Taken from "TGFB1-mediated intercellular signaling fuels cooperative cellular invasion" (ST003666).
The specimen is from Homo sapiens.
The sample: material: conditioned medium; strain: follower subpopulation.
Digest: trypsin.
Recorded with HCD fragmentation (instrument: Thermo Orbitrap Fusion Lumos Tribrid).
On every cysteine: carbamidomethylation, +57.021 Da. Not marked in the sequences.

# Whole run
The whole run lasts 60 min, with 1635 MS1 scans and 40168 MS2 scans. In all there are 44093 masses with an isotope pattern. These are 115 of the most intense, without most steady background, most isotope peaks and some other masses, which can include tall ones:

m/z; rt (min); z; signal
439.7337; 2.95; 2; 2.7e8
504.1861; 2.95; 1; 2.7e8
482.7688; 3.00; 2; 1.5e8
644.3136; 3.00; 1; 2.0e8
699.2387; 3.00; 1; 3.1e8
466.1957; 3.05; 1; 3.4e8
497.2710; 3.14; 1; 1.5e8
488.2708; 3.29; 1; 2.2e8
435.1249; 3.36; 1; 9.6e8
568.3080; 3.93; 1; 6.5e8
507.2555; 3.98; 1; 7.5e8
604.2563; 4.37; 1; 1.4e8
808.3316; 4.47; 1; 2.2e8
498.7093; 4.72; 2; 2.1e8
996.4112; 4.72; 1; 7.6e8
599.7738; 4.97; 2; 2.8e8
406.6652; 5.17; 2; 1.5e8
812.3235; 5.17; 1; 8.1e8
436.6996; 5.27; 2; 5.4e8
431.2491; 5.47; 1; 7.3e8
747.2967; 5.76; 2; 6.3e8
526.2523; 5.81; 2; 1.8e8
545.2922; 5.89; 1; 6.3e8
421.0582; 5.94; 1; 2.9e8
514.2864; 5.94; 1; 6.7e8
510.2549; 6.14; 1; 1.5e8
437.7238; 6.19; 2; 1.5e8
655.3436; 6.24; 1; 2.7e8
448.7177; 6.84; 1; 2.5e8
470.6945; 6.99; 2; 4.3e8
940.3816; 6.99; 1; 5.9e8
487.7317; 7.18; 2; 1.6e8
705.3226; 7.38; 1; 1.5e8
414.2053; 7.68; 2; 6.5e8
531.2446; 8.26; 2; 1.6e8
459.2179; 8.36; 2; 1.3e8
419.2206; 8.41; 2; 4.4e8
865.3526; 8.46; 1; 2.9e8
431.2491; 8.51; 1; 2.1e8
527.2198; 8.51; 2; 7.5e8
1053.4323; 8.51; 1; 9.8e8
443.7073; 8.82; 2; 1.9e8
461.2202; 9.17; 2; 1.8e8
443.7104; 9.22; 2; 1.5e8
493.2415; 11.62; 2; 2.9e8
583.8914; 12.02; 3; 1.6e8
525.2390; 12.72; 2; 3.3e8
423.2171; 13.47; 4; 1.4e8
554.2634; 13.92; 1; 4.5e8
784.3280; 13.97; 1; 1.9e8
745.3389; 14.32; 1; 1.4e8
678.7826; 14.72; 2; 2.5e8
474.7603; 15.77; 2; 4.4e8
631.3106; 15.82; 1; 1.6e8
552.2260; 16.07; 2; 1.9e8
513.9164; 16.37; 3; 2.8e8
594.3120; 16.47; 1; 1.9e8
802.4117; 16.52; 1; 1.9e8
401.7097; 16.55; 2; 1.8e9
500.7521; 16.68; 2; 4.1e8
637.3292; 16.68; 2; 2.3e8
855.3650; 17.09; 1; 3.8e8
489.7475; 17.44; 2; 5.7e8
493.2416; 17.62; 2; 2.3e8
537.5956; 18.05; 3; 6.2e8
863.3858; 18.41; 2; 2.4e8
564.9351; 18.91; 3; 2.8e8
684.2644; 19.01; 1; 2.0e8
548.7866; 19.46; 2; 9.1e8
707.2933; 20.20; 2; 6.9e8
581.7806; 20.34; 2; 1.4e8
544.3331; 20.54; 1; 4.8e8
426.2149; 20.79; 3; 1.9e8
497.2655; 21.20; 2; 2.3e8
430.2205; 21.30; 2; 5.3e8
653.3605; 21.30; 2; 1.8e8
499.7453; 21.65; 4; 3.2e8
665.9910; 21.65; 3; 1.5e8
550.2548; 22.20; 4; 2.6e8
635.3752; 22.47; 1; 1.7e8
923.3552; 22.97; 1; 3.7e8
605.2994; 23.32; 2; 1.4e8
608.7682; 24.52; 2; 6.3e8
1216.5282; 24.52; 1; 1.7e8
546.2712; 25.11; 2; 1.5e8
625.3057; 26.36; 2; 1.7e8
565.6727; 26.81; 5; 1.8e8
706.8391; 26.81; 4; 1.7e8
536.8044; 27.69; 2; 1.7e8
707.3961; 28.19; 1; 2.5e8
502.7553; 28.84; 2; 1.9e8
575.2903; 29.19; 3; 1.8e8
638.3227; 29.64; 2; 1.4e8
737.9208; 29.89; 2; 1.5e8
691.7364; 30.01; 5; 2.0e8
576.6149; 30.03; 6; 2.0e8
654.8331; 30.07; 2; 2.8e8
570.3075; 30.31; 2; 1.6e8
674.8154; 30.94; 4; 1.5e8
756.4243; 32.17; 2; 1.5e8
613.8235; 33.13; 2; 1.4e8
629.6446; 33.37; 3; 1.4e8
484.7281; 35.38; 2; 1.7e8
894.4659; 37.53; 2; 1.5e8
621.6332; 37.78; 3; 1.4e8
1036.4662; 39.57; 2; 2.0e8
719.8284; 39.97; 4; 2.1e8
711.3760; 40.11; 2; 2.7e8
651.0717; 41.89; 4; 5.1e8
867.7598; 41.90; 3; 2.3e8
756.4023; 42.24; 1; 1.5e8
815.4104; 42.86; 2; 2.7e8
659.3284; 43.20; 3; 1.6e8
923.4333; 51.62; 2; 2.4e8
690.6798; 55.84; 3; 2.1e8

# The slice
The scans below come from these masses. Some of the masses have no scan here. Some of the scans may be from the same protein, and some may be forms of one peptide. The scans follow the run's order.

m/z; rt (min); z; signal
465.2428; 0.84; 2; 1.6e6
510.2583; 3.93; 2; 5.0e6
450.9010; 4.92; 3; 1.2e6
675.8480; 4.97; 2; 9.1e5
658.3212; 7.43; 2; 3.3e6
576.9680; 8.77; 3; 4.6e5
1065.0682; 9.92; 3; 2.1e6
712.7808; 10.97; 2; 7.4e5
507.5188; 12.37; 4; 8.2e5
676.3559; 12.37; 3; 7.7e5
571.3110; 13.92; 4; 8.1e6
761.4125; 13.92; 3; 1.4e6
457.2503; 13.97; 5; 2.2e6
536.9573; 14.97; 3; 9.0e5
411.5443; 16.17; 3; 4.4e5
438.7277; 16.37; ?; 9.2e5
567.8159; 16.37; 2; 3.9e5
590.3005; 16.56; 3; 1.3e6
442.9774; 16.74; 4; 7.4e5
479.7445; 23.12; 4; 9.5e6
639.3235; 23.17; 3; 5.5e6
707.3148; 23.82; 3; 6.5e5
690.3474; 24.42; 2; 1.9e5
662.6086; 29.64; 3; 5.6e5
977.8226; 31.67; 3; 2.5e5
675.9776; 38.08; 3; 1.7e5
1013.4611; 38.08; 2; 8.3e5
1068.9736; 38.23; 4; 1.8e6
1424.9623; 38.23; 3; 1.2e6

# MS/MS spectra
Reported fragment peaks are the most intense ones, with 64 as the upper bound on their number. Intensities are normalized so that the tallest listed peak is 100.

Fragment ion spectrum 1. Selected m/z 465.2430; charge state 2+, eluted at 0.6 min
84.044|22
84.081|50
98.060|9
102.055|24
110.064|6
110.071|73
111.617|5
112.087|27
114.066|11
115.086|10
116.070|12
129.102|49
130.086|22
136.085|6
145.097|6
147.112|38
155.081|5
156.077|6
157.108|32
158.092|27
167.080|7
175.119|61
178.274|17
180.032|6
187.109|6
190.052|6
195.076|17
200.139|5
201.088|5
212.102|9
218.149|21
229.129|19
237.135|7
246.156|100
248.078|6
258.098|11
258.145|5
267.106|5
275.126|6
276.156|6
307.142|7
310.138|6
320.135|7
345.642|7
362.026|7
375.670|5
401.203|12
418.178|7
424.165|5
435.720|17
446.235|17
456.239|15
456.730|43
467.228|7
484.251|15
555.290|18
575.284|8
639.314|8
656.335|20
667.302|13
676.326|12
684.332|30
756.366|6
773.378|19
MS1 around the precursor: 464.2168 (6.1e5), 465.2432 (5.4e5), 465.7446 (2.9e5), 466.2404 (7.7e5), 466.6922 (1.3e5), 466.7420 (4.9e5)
Peak assignments: y1 +R = 175.119; y2 +A = 246.156; y4 +AE = 446.235; y5 +E = 575.284; y6 +T = 676.326; y7 +P = 773.378; b4 = 484.251; b5 +A = 555.290; b6 +E = 684.332; y1-H2O = 157.108; y1-NH3 = 158.092; y2-NH3 = 229.129; b2-NH3 = 237.135; b4-NH3 = 467.228; b6-NH3 = 667.302; a6 = 656.335; prec-H2O++ = 456.239; prec-NH3++ = 456.730; imm. E-H2O = 84.044; imm. E = 102.055; imm. R-NH3 = 112.087
Potential peptides:
  RPTEAEAR, probability 99%

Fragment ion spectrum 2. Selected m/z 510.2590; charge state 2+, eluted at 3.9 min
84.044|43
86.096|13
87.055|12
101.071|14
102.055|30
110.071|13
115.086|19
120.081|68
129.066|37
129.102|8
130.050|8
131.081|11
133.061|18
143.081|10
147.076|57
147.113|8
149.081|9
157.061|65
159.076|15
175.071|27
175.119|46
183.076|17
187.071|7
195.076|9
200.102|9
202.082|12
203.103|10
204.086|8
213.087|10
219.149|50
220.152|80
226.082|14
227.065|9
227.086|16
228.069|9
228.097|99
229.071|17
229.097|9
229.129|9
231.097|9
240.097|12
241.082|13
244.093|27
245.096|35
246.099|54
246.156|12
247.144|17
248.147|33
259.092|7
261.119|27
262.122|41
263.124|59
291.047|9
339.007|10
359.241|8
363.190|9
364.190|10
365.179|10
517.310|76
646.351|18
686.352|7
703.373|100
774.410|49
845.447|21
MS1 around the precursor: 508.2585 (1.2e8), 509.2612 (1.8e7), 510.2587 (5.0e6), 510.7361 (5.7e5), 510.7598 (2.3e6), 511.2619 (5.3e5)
Peak assignments: y1 +R = 175.119; y2 +A = 246.156; y3 +L = 359.241; y5 +GT = 517.310; y6 +E = 646.351; y7 +G = 703.373; y8 +A = 774.410; y9 +A = 845.447; b2 +SS = 175.071; y2-NH3 = 229.129; y7-NH3 = 686.352; b2-H2O = 157.061; b3-H2O = 228.097; a2 = 147.076; int AAG = 200.102; int GEG-H2O = 226.082; int GEG = 244.093; imm. E-H2O = 84.044; imm. L/I = 86.096; imm. E = 102.055
Potential peptides:
  SSAAGEGTLAR, probability 99%

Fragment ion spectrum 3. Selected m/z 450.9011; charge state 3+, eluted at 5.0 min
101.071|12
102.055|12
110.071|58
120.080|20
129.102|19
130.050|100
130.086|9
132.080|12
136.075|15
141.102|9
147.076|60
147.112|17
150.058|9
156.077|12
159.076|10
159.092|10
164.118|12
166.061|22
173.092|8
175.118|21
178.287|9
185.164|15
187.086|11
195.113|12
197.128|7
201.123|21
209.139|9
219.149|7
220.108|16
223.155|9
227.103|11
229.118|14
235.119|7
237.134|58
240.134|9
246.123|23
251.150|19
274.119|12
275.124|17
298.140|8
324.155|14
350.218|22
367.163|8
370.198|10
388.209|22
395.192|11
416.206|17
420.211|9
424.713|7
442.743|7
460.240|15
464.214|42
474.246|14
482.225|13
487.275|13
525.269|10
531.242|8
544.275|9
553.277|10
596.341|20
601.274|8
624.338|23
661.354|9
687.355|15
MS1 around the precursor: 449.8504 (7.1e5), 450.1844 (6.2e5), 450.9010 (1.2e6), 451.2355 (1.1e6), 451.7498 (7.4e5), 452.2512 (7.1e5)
Peak assignments: y1 +Q = 147.076; b2 +VH = 237.134; b3 +I = 350.218; b4 +H = 487.275; b5 +H = 624.338; b8++ +PPE = 474.246; b10++ +AS = 553.277; y1-NH3 = 130.050; y2-NH3 = 229.118; b10-H2O++ = 544.275; a2 = 209.139; a5 = 596.341; int PEA = 298.140; int PPE = 324.155; int HIH = 388.209; int PPEA = 395.192; int PPEAS = 482.225; int HIHH = 525.269; imm. Q = 101.071; imm. E = 102.055; imm. H = 110.071
Potential peptides:
  VHIHHPPEASVQ, probability 99%

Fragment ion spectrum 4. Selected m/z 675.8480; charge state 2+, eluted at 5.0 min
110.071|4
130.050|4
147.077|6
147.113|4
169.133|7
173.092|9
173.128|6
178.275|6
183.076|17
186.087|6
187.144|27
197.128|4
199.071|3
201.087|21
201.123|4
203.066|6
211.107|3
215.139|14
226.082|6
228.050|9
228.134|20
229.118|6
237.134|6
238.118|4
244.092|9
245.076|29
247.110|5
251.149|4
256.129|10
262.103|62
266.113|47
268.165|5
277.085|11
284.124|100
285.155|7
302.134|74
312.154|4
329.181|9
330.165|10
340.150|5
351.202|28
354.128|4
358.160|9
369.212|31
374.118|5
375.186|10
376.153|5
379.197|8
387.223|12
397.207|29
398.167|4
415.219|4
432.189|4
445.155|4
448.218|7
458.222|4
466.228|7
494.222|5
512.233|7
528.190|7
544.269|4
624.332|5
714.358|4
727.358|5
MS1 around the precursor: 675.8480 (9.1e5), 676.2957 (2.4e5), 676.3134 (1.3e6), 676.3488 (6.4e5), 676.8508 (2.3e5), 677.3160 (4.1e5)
Peak assignments: nothing assigned
Potential peptides: no confident match

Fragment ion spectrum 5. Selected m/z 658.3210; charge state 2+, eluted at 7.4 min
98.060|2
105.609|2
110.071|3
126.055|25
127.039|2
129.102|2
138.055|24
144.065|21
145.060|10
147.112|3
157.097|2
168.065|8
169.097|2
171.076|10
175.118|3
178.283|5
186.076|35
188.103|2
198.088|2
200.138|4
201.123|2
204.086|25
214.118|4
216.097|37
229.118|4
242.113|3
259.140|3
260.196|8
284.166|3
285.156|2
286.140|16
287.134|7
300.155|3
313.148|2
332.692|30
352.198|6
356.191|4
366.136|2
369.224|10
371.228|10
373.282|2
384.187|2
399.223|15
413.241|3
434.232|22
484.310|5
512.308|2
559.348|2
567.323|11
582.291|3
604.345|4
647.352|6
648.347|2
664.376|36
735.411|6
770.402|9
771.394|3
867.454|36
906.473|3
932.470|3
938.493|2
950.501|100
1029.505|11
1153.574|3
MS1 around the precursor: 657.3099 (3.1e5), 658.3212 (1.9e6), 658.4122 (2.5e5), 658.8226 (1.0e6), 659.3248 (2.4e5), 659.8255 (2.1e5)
Peak assignments: y1 +R = 175.118; y3 +PP = 369.224; y5 +PT = 567.323; y5++ = 284.166; y6 +P = 664.376; y6++ = 332.692; y7 +A = 735.411; b2 +SG = 145.060; b3 +A = 216.097; b4 +A = 287.134; b5 +P = 384.187; b7 +PT = 582.291; y3-NH3 = 352.198; y6-NH3 = 647.352; b3-H2O = 198.088; a3 = 188.103; a4 = 259.140; a5 = 356.191; ox HexNAc fragment = 138.055; ox HexNAc fragment = 144.065; ox HexNAc-2H2O = 168.065; ox HexNAc-H2O = 186.076; ox HexNAc = 204.086; ox HexHexNAc = 366.136; Y0 = 950.501; Y1 = 1153.574; int AP = 169.097
Potential peptides:
  SGAAPPTPPR plus O-linked sugar of composition HexNAc1Hex1 (+365.132 Da), site not determined, probability 90%

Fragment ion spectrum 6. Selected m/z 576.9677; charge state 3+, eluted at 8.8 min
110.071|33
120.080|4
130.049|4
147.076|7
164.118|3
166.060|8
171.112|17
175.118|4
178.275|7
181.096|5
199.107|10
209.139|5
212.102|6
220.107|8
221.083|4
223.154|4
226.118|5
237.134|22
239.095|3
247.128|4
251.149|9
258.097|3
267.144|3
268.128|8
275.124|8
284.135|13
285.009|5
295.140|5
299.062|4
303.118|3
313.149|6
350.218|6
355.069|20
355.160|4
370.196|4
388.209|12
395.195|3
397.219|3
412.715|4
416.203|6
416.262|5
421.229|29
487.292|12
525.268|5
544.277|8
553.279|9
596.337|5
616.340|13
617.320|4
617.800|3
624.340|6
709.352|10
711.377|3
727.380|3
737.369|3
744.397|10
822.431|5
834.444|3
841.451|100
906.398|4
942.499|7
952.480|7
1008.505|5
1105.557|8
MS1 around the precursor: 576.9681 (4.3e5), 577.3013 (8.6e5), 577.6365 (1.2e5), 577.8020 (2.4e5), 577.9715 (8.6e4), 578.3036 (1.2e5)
Compared with scan 3, this peptide measures about 378.20 Da heavier. Recurring here: scan 3's b2, b3, b5, b10++ and y1.
Peak assignments: y1 +Q = 147.076; y2 +H = 284.135; y3 +I = 397.219; y6 +SVQ = 711.377; y9 +PEA = 1008.505; b2 +VH = 237.134; b3 +I = 350.218; b5 +HH = 624.340; b10 = 1105.557; b10++ = 553.279; y1-NH3 = 130.049; b10-H2O++ = 544.277; a2 = 209.139; a5 = 596.337; int HIH = 388.209; int HIHH = 525.268; imm. H = 110.071
Potential peptides:
  VHIHHPPEASVQIHQ, probability 99%

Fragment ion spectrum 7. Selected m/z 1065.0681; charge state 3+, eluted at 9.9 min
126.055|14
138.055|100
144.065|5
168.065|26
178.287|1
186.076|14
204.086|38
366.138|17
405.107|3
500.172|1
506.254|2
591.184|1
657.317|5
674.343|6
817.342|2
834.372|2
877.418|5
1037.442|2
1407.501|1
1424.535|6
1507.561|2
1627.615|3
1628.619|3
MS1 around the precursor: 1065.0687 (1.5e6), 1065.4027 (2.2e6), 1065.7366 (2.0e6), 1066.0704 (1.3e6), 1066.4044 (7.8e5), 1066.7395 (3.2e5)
Peak assignments: nothing assigned
Potential peptides: no peptide assigned

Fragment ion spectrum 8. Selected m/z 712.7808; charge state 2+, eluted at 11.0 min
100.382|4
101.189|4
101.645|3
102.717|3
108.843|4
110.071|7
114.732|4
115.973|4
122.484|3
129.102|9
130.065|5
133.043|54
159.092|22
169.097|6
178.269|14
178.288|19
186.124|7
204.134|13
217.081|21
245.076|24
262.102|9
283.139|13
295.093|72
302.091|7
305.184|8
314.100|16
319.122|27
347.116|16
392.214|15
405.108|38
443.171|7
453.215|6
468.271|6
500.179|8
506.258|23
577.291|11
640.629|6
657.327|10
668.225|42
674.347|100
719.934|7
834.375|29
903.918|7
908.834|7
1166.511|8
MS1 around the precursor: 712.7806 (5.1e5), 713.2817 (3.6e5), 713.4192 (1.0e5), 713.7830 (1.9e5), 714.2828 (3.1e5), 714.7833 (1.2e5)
Peak assignments: y2 +GK = 204.134; y3 +T = 305.184; y4 +S = 392.214; y5 +N = 506.258; y6 +A = 577.291; y7 +P = 674.347; y8 +C = 834.375; b2 +DE = 245.076; b3 +C = 405.108; y1-H2O = 129.102; y2-H2O = 186.124; y7-NH3 = 657.327; a2 = 217.081; int PA = 169.097; int PAN = 283.139; int CW-CO = 319.122; int CW = 347.116; int CPAN = 443.171; imm. C(cam) = 133.043; imm. W = 159.092
Potential peptides:
  DECWCPANSTGK, probability 99%

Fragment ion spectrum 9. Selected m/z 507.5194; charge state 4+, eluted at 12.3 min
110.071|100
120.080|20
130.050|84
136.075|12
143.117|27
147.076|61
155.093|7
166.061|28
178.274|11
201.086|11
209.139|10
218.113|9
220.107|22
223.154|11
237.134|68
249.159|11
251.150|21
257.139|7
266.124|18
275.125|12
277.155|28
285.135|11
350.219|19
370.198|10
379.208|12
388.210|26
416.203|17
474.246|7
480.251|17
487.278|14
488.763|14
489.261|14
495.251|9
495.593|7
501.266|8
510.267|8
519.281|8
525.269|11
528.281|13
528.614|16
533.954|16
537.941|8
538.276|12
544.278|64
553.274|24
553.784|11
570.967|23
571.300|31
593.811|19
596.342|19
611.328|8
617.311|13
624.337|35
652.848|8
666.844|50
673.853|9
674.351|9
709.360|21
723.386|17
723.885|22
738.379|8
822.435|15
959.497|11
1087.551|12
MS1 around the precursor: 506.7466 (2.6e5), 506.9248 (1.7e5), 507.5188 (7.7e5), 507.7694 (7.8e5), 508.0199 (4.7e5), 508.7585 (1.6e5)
Compared with scan 6, the neutral mass is about 298.17 Da heavier. The peaks in common include that scan's b2, b3, b5 and y1.
Peak assignments: y1 +Q = 147.076; y2 +A = 218.113; b2 +VH = 237.134; b3 +I = 350.219; b4 +H = 487.278; b5 +H = 624.337; b8++ +PPE = 474.246; b12++ = 666.844; b13++ +I = 723.386; b14+++ +H = 528.281; b15+++ +Q = 570.967; y1-NH3 = 130.050; y2-NH3 = 201.086; b10-H2O = 1087.551; b10-H2O++ = 544.278; b11-H2O++ = 593.811; a2 = 209.139; a5 = 596.342; int HI-CO = 223.154; int HI = 251.150; int HQ = 266.124; int HH = 275.125; int QIH = 379.208; int HIH = 388.210; int HIHH = 525.269; imm. H = 110.071; b14+++ isotope = 528.614; b15+++ isotope = 571.300; b13++ isotope = 723.885
Potential peptides:
  VHIHHPPEASVQIHQVAQ, probability 99%

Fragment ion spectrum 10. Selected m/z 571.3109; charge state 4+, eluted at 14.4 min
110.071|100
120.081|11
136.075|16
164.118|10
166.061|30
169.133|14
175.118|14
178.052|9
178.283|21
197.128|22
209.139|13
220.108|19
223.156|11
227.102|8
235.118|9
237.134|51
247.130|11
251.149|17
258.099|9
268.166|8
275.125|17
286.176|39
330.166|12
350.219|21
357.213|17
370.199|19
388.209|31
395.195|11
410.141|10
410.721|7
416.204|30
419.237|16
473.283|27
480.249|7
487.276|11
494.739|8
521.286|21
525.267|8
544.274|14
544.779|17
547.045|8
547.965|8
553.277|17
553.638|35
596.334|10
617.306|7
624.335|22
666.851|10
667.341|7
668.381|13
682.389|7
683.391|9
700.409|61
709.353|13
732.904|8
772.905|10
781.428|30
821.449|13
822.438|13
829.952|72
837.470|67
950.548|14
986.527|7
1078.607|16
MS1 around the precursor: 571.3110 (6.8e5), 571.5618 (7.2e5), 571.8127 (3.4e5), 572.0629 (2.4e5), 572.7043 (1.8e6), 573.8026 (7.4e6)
Compared with scan 9, the neutral mass is about 255.17 Da heavier. Shared peaks include scan 9's b2, b3, b4, b5 and b12++. Moved by the same mass: scan 9's y2 to 473.283 (y4 here).
Peak assignments: y1 +R = 175.118; y4 +AQV = 473.283; y6 +QV = 700.409; y7 +H = 837.470; y7++ = 419.237; y8 +I = 950.548; y9 +Q = 1078.607; y12++ +ASV = 668.381; y13++ +E = 732.904; y14++ +P = 781.428; y14+++ = 521.286; y15++ +P = 829.952; y15+++ = 553.638; b2 +VH = 237.134; b3 +I = 350.219; b4 +H = 487.276; b5 +H = 624.335; b10++ = 553.277; b12++ +VQ = 666.851; y6-NH3 = 683.391; y7-NH3++ = 410.721; y14-NH3++ = 772.905; y15-NH3++ = 821.449; b10-H2O++ = 544.274; a2 = 209.139; int HI-CO = 223.156; int PE = 227.102; int HP = 235.118; int HH-CO = 247.130; int HI = 251.149; int HH = 275.125; int HIH = 388.209; int PPEA = 395.195; int HIHH = 525.267; imm. H = 110.071; b10-H2O++ isotope = 544.779
Potential peptides:
  VHIHHPPEASVQIHQVAQVR, probability 99%

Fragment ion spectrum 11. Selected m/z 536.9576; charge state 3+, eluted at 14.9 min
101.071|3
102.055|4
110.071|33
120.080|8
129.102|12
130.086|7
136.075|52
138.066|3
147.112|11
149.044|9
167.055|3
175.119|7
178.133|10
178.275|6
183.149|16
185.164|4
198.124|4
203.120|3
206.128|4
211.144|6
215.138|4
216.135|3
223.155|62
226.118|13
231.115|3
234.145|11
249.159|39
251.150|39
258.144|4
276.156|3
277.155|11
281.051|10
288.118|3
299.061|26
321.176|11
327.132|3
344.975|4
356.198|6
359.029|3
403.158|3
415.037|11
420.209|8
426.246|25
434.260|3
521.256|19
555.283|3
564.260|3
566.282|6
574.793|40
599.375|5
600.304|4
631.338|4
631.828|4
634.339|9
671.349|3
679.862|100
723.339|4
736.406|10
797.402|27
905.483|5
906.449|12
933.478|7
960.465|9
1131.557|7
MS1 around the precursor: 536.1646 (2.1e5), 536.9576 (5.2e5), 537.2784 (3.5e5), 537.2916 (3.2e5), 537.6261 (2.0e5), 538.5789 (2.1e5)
Peak assignments: y1 +R = 175.119; y4 +PPG = 426.246; y5 +E = 555.283; y6++ +R = 356.198; y10++ = 574.793; y11++ +I = 631.338; y12++ +P = 679.862; y13++ +L = 736.406; b2 +HL = 251.150; y8-NH3 = 906.449; y10-NH3 = 1131.557; y10-NH3++ = 566.282; y12-NH3++ = 671.349; a2 = 223.155; int LP-CO = 183.149; int PQ-CO = 198.124; int LP = 211.144; int PQ = 226.118; int PQPDRE = 723.339; imm. Q = 101.071; imm. E = 102.055; imm. H = 110.071
Potential peptides:
  HLPIPQPDREPPGR, probability 99%

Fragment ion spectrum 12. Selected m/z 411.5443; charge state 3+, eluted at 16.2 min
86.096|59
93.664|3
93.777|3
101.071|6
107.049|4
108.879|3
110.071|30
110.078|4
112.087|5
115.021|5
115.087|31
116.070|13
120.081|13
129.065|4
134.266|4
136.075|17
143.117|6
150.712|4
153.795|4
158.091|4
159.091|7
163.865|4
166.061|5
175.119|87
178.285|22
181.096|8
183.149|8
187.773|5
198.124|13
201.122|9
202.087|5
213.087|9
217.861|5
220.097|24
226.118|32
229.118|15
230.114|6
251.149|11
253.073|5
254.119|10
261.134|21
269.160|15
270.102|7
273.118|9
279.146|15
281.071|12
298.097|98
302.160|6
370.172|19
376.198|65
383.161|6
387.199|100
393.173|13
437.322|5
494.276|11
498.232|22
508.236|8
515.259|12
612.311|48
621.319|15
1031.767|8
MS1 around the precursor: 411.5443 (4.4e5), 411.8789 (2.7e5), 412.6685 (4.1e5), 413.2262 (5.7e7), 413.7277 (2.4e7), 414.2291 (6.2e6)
Peak assignments: y1 +R = 175.119; y3 +PD = 387.199; y4 +Q = 515.259; y5 +P = 612.311; b2 +CH = 298.097; b4 +LP = 508.236; b5 +I = 621.319; y1-NH3 = 158.091; y2-NH3 = 273.118; y3-NH3 = 370.172; y4-NH3 = 498.232; b3-H2O = 393.173; b5-H2O++ = 302.160; a2 = 270.102; int PQ-CO = 198.124; int PD = 213.087; int PQ = 226.118; int HL = 251.149; imm. L/I = 86.096; imm. Q = 101.071; imm. H = 110.071; imm. R-NH3 = 112.087
Potential peptides:
  CHLPIPQPDR, probability 99%

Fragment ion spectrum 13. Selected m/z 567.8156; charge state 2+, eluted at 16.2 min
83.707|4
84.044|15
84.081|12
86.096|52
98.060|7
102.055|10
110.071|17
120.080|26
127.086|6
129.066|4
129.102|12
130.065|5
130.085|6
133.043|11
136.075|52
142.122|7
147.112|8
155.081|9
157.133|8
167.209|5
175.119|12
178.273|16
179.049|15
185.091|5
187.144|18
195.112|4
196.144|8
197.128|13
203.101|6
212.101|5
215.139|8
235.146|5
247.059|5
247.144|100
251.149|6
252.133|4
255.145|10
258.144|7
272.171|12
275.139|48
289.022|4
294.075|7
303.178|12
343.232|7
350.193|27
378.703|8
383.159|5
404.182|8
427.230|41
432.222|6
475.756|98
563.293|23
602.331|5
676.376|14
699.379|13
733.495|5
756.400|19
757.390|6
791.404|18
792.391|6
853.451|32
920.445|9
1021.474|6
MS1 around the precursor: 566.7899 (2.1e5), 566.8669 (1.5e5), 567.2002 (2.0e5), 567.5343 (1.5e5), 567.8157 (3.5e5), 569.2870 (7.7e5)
Peak assignments: y1 +R = 175.119; y2 +Q = 303.178; y3 +E = 432.222; y5 +GL = 602.331; y6 +P = 699.379; y6++ = 350.193; y7 +G = 756.400; y7++ = 378.703; y8 +P = 853.451; y8++ = 427.230; y9++ +P = 475.756; a2 = 157.133; int GPG = 212.101; int PPG = 252.133; imm. E-H2O = 84.044; imm. L/I = 86.096; imm. E = 102.055
Potential peptides:
  ALPPGPGLEQR, probability 99%

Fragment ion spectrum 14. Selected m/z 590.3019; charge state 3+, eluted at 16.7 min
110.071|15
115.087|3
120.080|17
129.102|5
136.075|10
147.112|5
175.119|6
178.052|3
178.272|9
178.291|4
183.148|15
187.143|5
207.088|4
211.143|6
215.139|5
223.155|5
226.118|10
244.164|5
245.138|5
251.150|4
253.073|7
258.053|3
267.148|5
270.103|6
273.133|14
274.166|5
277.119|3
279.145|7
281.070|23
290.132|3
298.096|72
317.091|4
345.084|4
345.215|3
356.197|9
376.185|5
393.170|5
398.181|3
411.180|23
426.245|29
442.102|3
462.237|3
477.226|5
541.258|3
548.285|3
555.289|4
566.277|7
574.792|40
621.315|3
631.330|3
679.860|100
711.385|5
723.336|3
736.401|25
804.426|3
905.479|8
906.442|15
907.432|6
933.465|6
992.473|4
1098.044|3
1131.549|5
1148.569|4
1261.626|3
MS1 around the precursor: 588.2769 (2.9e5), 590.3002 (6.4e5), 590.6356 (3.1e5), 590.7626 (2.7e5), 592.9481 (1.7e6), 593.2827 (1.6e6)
Relative to scan 11, this peptide measures about 160.03 Da heavier. The peaks in common include that scan's y1, y4, y5, y6++, y10++, y11++, y12++ and y13++. Shifted by that mass: that scan's b2 to 411.180 (b3 here).
Peak assignments: y1 +R = 175.119; y4 +PPG = 426.245; y5 +E = 555.289; y6 +R = 711.385; y6++ = 356.197; y8++ +PD = 462.237; y10 +PQ = 1148.569; y10++ = 574.792; y11++ +I = 631.330; y12++ +P = 679.860; y13++ +L = 736.401; b2 +CH = 298.096; b3 +L = 411.180; b5 +PI = 621.315; y8-NH3 = 906.442; y10-NH3 = 1131.549; y10-NH3++ = 566.277; b3-H2O = 393.170; a2 = 270.103; int LP-CO = 183.148; int LP = 211.143; int HL-CO = 223.155; int PQ = 226.118; int HL = 251.150; int PQPDRE = 723.336; imm. H = 110.071
Potential peptides:
  CHLPIPQPDREPPGR, probability 99%

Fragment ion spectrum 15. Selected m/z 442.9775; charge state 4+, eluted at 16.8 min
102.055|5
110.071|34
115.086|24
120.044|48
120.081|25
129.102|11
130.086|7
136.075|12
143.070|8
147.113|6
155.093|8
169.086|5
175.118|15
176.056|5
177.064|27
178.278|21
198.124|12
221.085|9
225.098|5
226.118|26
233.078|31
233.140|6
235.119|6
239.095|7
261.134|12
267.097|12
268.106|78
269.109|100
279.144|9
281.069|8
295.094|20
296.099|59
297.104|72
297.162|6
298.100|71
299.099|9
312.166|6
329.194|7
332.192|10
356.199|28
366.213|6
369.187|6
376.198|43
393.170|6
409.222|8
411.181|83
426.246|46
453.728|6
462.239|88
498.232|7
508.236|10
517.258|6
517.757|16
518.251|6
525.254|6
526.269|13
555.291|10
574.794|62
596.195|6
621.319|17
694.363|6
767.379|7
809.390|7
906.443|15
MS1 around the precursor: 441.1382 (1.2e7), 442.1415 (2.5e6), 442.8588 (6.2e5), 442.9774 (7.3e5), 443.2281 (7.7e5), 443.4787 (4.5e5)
The same neutral mass as scan 14, in a different charge state and at about the same time. Shared peaks include scan 14's b3, b5, y1, y4, y5, y6++, y8++ and y10++.
Peak assignments: y1 +R = 175.118; y3 +PG = 329.194; y4 +P = 426.246; y5 +E = 555.291; y6++ +R = 356.199; y8++ +PD = 462.239; y9++ +Q = 526.269; y10++ +P = 574.794; b2 +CH = 298.100; b3 +L = 411.181; b4 +P = 508.236; b5 +I = 621.319; y3-NH3 = 312.166; y4-NH3 = 409.222; y6-NH3 = 694.363; y7-NH3 = 809.390; y8-NH3 = 906.443; y8-NH3++ = 453.728; y9-H2O++ = 517.258; y9-NH3++ = 517.757; b3-H2O = 393.170; int PQ-CO = 198.124; int PQ = 226.118; int PDR = 369.187; int PDRE = 498.232; imm. E = 102.055; imm. H = 110.071
Potential peptides:
  CHLPIPQPDREPPGR, probability 99%

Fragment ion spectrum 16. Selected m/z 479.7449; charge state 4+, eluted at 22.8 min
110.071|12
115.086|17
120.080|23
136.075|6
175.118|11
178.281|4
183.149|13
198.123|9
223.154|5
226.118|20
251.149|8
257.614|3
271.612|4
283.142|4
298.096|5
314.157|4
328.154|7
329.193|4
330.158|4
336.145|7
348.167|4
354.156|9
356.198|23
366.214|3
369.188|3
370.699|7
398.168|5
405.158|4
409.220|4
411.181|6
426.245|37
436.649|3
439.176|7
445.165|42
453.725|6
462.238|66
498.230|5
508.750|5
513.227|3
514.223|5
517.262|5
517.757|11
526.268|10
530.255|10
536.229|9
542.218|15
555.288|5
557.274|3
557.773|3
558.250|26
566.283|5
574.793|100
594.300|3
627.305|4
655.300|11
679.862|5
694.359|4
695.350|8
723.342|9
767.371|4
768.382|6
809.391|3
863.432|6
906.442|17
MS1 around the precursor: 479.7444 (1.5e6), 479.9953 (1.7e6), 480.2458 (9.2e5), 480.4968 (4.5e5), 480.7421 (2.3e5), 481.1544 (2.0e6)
Against scan 14, this peptide measures about 147.07 Da heavier. Shared peaks include that scan's y1, y4, y5, y6++, y8++, y10++ and y12++. Moved by the same mass: that scan's b2 to 445.165 (b3 here), b3 to 558.250 (b4 here), b5 to 768.382 (b6 here).
Peak assignments: y1 +R = 175.118; y3 +PG = 329.193; y4 +P = 426.245; y5 +E = 555.288; y6++ +R = 356.198; y8++ +PD = 462.238; y9++ +Q = 526.268; y10++ +P = 574.793; y12++ +PI = 679.862; b3 +FCH = 445.165; b4 +L = 558.250; b5 +P = 655.300; b5++ = 328.154; b6 +I = 768.382; y4-NH3 = 409.220; y6-NH3 = 694.359; y7-NH3 = 809.391; y8-NH3 = 906.442; y8-NH3++ = 453.725; y9-H2O++ = 517.262; y9-NH3++ = 517.757; y10-NH3++ = 566.283; a4 = 530.255; a5 = 627.305; int PQ-CO = 198.123; int HL-CO = 223.154; int PQ = 226.118; int HL = 251.149; int CH = 298.096; int PDR = 369.188; int CHL = 411.181; int PDRE = 498.230; int PQPDR = 594.300; int PQPDRE = 723.342; imm. H = 110.071; imm. F = 120.080
Potential peptides:
  FCHLPIPQPDREPPGR, probability 99%

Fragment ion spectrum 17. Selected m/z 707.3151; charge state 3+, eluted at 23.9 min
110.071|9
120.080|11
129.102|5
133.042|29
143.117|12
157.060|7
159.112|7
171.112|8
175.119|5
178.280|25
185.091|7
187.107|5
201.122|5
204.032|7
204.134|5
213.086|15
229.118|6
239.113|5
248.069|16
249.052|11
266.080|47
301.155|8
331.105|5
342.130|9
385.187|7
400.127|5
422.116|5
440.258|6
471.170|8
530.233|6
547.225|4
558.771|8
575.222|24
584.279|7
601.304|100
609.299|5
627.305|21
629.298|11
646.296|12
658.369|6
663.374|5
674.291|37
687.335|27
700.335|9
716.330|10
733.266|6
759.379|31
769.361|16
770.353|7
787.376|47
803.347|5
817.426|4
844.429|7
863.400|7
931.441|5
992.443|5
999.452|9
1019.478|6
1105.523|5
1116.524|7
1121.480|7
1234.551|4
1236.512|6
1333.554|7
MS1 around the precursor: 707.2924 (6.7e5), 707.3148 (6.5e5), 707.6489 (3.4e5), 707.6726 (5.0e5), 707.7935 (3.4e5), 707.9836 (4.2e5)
Peak assignments: y1 +R = 175.119; y5 = 601.304; y5++ = 301.155; y6 +D = 716.330; y7 +F = 863.400; y8 +E = 992.443; y9 +E = 1121.480; y10 +D = 1236.512; y11 +P = 1333.554; b4 = 575.222; b5 +V = 674.291; b6 +I = 787.376; b8 +PD = 999.452; y5-NH3 = 584.279; b6-H2O = 769.361; b6-NH3 = 770.353; b6-H2O++ = 385.187; a4 = 547.225; a5 = 646.296; a6 = 759.379; int PD-CO = 185.091; int EV-CO = 201.122; int PD = 213.086; int EV = 229.118; int PDE = 342.130; int PDEE = 471.170; int PDEEFD = 733.266; imm. F = 120.080; imm. C(cam) = 133.042
Potential peptides:
  RCEEVIPDEEFDPQNSR, probability 99%

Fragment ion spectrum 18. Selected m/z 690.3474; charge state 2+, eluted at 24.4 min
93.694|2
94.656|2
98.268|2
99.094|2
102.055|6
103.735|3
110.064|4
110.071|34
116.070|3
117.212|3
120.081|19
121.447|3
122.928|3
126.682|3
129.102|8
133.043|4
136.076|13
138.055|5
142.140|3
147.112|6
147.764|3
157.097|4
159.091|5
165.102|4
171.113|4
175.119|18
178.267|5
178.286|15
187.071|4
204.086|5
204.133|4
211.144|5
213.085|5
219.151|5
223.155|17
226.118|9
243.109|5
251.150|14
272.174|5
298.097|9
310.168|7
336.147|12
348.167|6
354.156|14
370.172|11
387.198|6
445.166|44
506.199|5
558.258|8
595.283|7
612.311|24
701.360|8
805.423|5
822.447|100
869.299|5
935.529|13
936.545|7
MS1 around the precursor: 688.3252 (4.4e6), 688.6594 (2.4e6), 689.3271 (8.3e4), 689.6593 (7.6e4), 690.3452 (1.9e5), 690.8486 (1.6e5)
Compared with scan 12, this peptide measures about 147.07 Da heavier. Recurring here: scan 12's y1, y3 and y5. Shifted by that mass: that scan's b2 to 445.166 (b3 here).
Peak assignments: y1 +R = 175.119; y3 +PD = 387.198; y5 +PQ = 612.311; y7 +PI = 822.447; y8 +L = 935.529; b3 +FCH = 445.166; b4 +L = 558.258; y3-NH3 = 370.172; y5-NH3 = 595.283; y7-NH3 = 805.423; int LP = 211.144; int PD = 213.085; int HL-CO = 223.155; int PQ = 226.118; int HL = 251.150; int CH = 298.097; imm. H = 110.071; imm. F = 120.081; imm. C(cam) = 133.043
Potential peptides:
  FCHLPIPQPDR, probability 99%

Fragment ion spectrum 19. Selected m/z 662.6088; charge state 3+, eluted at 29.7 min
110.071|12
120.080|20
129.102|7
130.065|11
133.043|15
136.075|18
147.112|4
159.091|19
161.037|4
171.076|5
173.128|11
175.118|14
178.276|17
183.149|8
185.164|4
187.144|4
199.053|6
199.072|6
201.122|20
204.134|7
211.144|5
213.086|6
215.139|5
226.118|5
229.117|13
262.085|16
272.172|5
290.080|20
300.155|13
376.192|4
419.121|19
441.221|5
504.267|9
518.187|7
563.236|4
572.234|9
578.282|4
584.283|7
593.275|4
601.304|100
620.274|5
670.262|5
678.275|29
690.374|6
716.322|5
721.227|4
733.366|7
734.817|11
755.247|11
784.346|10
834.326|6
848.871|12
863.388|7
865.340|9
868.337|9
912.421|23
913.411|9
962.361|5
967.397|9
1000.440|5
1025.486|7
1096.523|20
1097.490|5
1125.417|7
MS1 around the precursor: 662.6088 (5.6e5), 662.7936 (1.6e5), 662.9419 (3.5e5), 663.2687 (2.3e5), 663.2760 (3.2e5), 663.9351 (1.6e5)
Relative to scan 17, this peptide measures about 134.12 Da lighter. Shared peaks include scan 17's y1, y5, y6 and y7.
Peak assignments: y1 +R = 175.118; y3 +NS = 376.192; y5 +PQ = 601.304; y6 +D = 716.322; y7 +F = 863.388; y9++ +E[Cation:Na]E = 572.234; y11++ +PD = 678.275; y12++ +I = 734.817; y13++ +V = 784.346; y14++ +E = 848.871; b2 +CE = 290.080; b3 +E = 419.121; b4 +V = 518.187; y5-NH3 = 584.283; y9-H2O++ = 563.236; a1 = 133.043; a2 = 262.085; int IP-CO = 183.149; int EV-CO = 201.122; int IP = 211.144; int PD = 213.086; int PQ = 226.118; int EV = 229.117; int PDE[Cation:Na]EFD = 755.247; imm. F = 120.080
Potential peptides:
  CEEVIPDEEFDPQNSR plus a sodium ion in place of a proton (+21.982 Da), site not determined, probability 90%

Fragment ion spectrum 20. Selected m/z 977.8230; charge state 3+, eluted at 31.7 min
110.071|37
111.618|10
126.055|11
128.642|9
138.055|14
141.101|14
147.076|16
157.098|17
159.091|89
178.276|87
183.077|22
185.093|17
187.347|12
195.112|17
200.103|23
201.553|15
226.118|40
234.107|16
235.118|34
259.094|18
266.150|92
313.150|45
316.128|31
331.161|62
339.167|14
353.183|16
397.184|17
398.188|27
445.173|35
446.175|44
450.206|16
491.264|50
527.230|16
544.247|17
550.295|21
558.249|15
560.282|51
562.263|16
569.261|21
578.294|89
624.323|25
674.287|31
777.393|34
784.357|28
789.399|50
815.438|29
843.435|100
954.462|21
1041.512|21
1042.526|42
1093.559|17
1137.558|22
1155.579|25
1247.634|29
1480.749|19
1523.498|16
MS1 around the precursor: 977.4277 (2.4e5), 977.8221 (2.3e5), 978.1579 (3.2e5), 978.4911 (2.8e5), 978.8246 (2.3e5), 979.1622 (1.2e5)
Peak assignments: y1 +Q = 147.076; y2 +S = 234.107; y3 +P = 331.161; y5 +TH = 569.261; y7 +SQ = 784.357; y9 +GL = 954.462; y15 = 1480.749; y16++ +P = 789.399; b2 +AQ = 200.103; b8 = 777.393; b11 +PPA = 1042.526; y3-H2O = 313.150; y4-H2O = 450.206; y11-NH3 = 1137.558; b2-NH3 = 183.077; int PAG = 226.118; int PPA = 266.150; int SPPA = 353.183; int PPAPQ = 491.264; int PPAPQS = 578.294; imm. H = 110.071
Potential peptides:
  AQPPAPQSPPAPQSPPAGTLSGLSQTHPSQ, probability 90%

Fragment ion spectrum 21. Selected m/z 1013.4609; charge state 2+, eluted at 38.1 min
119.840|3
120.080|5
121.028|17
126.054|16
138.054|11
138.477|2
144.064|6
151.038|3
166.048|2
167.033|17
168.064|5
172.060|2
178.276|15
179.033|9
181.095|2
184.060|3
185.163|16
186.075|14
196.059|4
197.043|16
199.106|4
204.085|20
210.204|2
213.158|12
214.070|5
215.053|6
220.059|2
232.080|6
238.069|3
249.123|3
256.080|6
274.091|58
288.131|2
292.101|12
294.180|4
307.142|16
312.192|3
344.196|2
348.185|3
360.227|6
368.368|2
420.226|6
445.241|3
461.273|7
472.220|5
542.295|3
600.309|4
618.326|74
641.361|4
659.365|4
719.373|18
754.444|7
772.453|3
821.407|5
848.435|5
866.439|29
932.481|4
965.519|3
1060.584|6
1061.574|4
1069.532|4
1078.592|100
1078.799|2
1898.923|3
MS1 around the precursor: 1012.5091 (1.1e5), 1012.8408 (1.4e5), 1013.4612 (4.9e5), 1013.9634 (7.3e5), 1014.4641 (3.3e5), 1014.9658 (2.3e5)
Peak assignments: y2 +CK = 307.142; y3 +I = 420.226; y5 +PT = 618.326; y6 +T = 719.373; y7 +F = 866.439; b2 +IV = 213.158; b3 +F = 360.227; b4 +T = 461.273; b7 +PTI = 772.453; b8 +C = 932.481; y5-H2O = 600.309; y7-H2O = 848.435; b6-H2O = 641.361; b7-H2O = 754.444; a2 = 185.163; ox HexNAc fragment = 138.054; ox HexNAc fragment = 144.064; ox HexNAc-2H2O = 168.064; ox HexNAc-H2O = 186.075; ox HexNAc = 204.085; ox NeuAc-H2O = 274.091; ox NeuAc = 292.101; Y0 = 1078.592; int TP-H2O = 181.095; int TP = 199.106; int FT = 249.123; int PTI-H2O = 294.180; int PTI = 312.192; int VFTP = 445.241; int PTIC = 472.220; imm. F = 120.080
Potential peptides:
  IVFTPTICK + O-linked sugar of composition HexNAc1Hex1NeuAc2 (+947.323 Da) (site open), probability 90%

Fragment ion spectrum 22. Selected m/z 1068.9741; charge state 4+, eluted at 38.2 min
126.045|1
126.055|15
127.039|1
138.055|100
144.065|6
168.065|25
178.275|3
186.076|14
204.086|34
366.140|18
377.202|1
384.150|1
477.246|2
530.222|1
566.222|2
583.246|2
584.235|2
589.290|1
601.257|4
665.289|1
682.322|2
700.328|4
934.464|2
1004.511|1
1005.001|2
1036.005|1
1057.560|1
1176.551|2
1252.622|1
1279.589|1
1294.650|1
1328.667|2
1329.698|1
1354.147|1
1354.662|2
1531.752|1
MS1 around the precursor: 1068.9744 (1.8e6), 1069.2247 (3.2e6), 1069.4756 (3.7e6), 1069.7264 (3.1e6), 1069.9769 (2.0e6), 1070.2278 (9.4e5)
Peak assignments: y3 +TEK = 377.202; y9 = 1057.560; y12 +PSS = 1328.667; b5 = 530.222; b6 +A = 601.257; b7 +V = 700.328; b11 = 1176.551; b4-H2O = 384.150; b6-H2O = 583.246; b6-NH3 = 584.235; b7-H2O = 682.322; ox HexNAc fragment = 138.055; ox HexNAc fragment = 144.065; ox HexNAc-2H2O = 168.065; ox HexNAc-H2O = 186.076; ox HexNAc = 204.086; ox HexHexNAc = 366.140; Y0++ = 1252.622; Y1++ = 1354.147; int PLEH = 477.246
Potential peptides:
  DGTQQAVPLEHPSSPWGLNLTEK with an N-glycan of about 1769 Da, composition not settled, probability 90%

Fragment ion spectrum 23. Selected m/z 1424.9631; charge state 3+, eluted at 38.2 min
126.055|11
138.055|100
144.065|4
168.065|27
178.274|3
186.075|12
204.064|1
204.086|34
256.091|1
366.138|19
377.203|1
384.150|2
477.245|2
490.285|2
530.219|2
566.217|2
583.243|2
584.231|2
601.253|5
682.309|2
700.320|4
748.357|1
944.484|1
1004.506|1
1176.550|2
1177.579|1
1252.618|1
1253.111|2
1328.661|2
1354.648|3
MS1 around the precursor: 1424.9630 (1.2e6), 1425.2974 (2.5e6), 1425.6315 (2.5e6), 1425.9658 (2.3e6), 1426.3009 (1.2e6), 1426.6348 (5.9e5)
Peak assignments: nothing assigned
Potential peptides: none found

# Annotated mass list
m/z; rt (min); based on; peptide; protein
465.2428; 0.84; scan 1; RPTEAEAR; LTBP2
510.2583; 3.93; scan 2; SSAAGEGTLAR; LTBP2
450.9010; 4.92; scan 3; VHIHHPPEASVQ; LTBP2
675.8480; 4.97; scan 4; unknown; -
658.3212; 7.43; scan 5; SGAAPPTPPR + O-linked sugar of composition HexNAc1Hex1 (+365.132 Da) (site open); LTBP2
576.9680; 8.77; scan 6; VHIHHPPEASVQIHQ; LTBP2
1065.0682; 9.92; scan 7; unknown; -
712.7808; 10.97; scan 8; DECWCPANSTGK; LTBP2
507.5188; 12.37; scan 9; VHIHHPPEASVQIHQVAQ; LTBP2
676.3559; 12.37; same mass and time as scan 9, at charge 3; VHIHHPPEASVQIHQVAQ; LTBP2
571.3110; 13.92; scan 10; VHIHHPPEASVQIHQVAQVR; LTBP2
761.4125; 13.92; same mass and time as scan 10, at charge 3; VHIHHPPEASVQIHQVAQVR; LTBP2
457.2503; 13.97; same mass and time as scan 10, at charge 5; VHIHHPPEASVQIHQVAQVR; LTBP2
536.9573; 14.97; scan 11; HLPIPQPDREPPGR; LTBP2
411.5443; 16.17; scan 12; CHLPIPQPDR; LTBP2
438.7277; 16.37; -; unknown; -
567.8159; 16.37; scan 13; ALPPGPGLEQR; LTBP2
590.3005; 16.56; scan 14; CHLPIPQPDREPPGR; LTBP2
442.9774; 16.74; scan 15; CHLPIPQPDREPPGR; LTBP2
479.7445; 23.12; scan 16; FCHLPIPQPDREPPGR; LTBP2
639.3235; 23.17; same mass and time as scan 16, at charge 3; FCHLPIPQPDREPPGR; LTBP2
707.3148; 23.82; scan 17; RCEEVIPDEEFDPQNSR; LTBP2
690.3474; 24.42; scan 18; FCHLPIPQPDR; LTBP2
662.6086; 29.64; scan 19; CEEVIPDEEFDPQNSR and a sodium ion in place of a proton (+21.982 Da), position not fixed by the fragments; LTBP2
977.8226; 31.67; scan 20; AQPPAPQSPPAPQSPPAGTLSGLSQTHPSQ; LTBP2
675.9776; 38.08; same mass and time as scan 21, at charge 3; IVFTPTICK with O-linked sugar of composition HexNAc1Hex1NeuAc2 (+947.323 Da); the site is not settled; LTBP2
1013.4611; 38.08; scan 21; IVFTPTICK and O-linked sugar of composition HexNAc1Hex1NeuAc2 (+947.323 Da), position not fixed by the fragments; LTBP2
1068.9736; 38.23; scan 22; DGTQQAVPLEHPSSPWGLNLTEK with an N-glycan of about 1769 Da, composition not settled; LTBP2
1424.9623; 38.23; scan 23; unknown; -

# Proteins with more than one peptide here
- Scans 1, 2, 3, 5, 6, 8, 9, 10, 11, 12, 13, 14, 15, 16, 17, 18, 19, 20, 21 and 22: 19 peptides of Latent-transforming growth factor beta-binding protein 2 (LTBP2, Q14767). These scans cover residues 97-104, 151-160, 217-233, 249-289, 314-347, 353-361, 414-441 and 476-495 of its 1821 residues.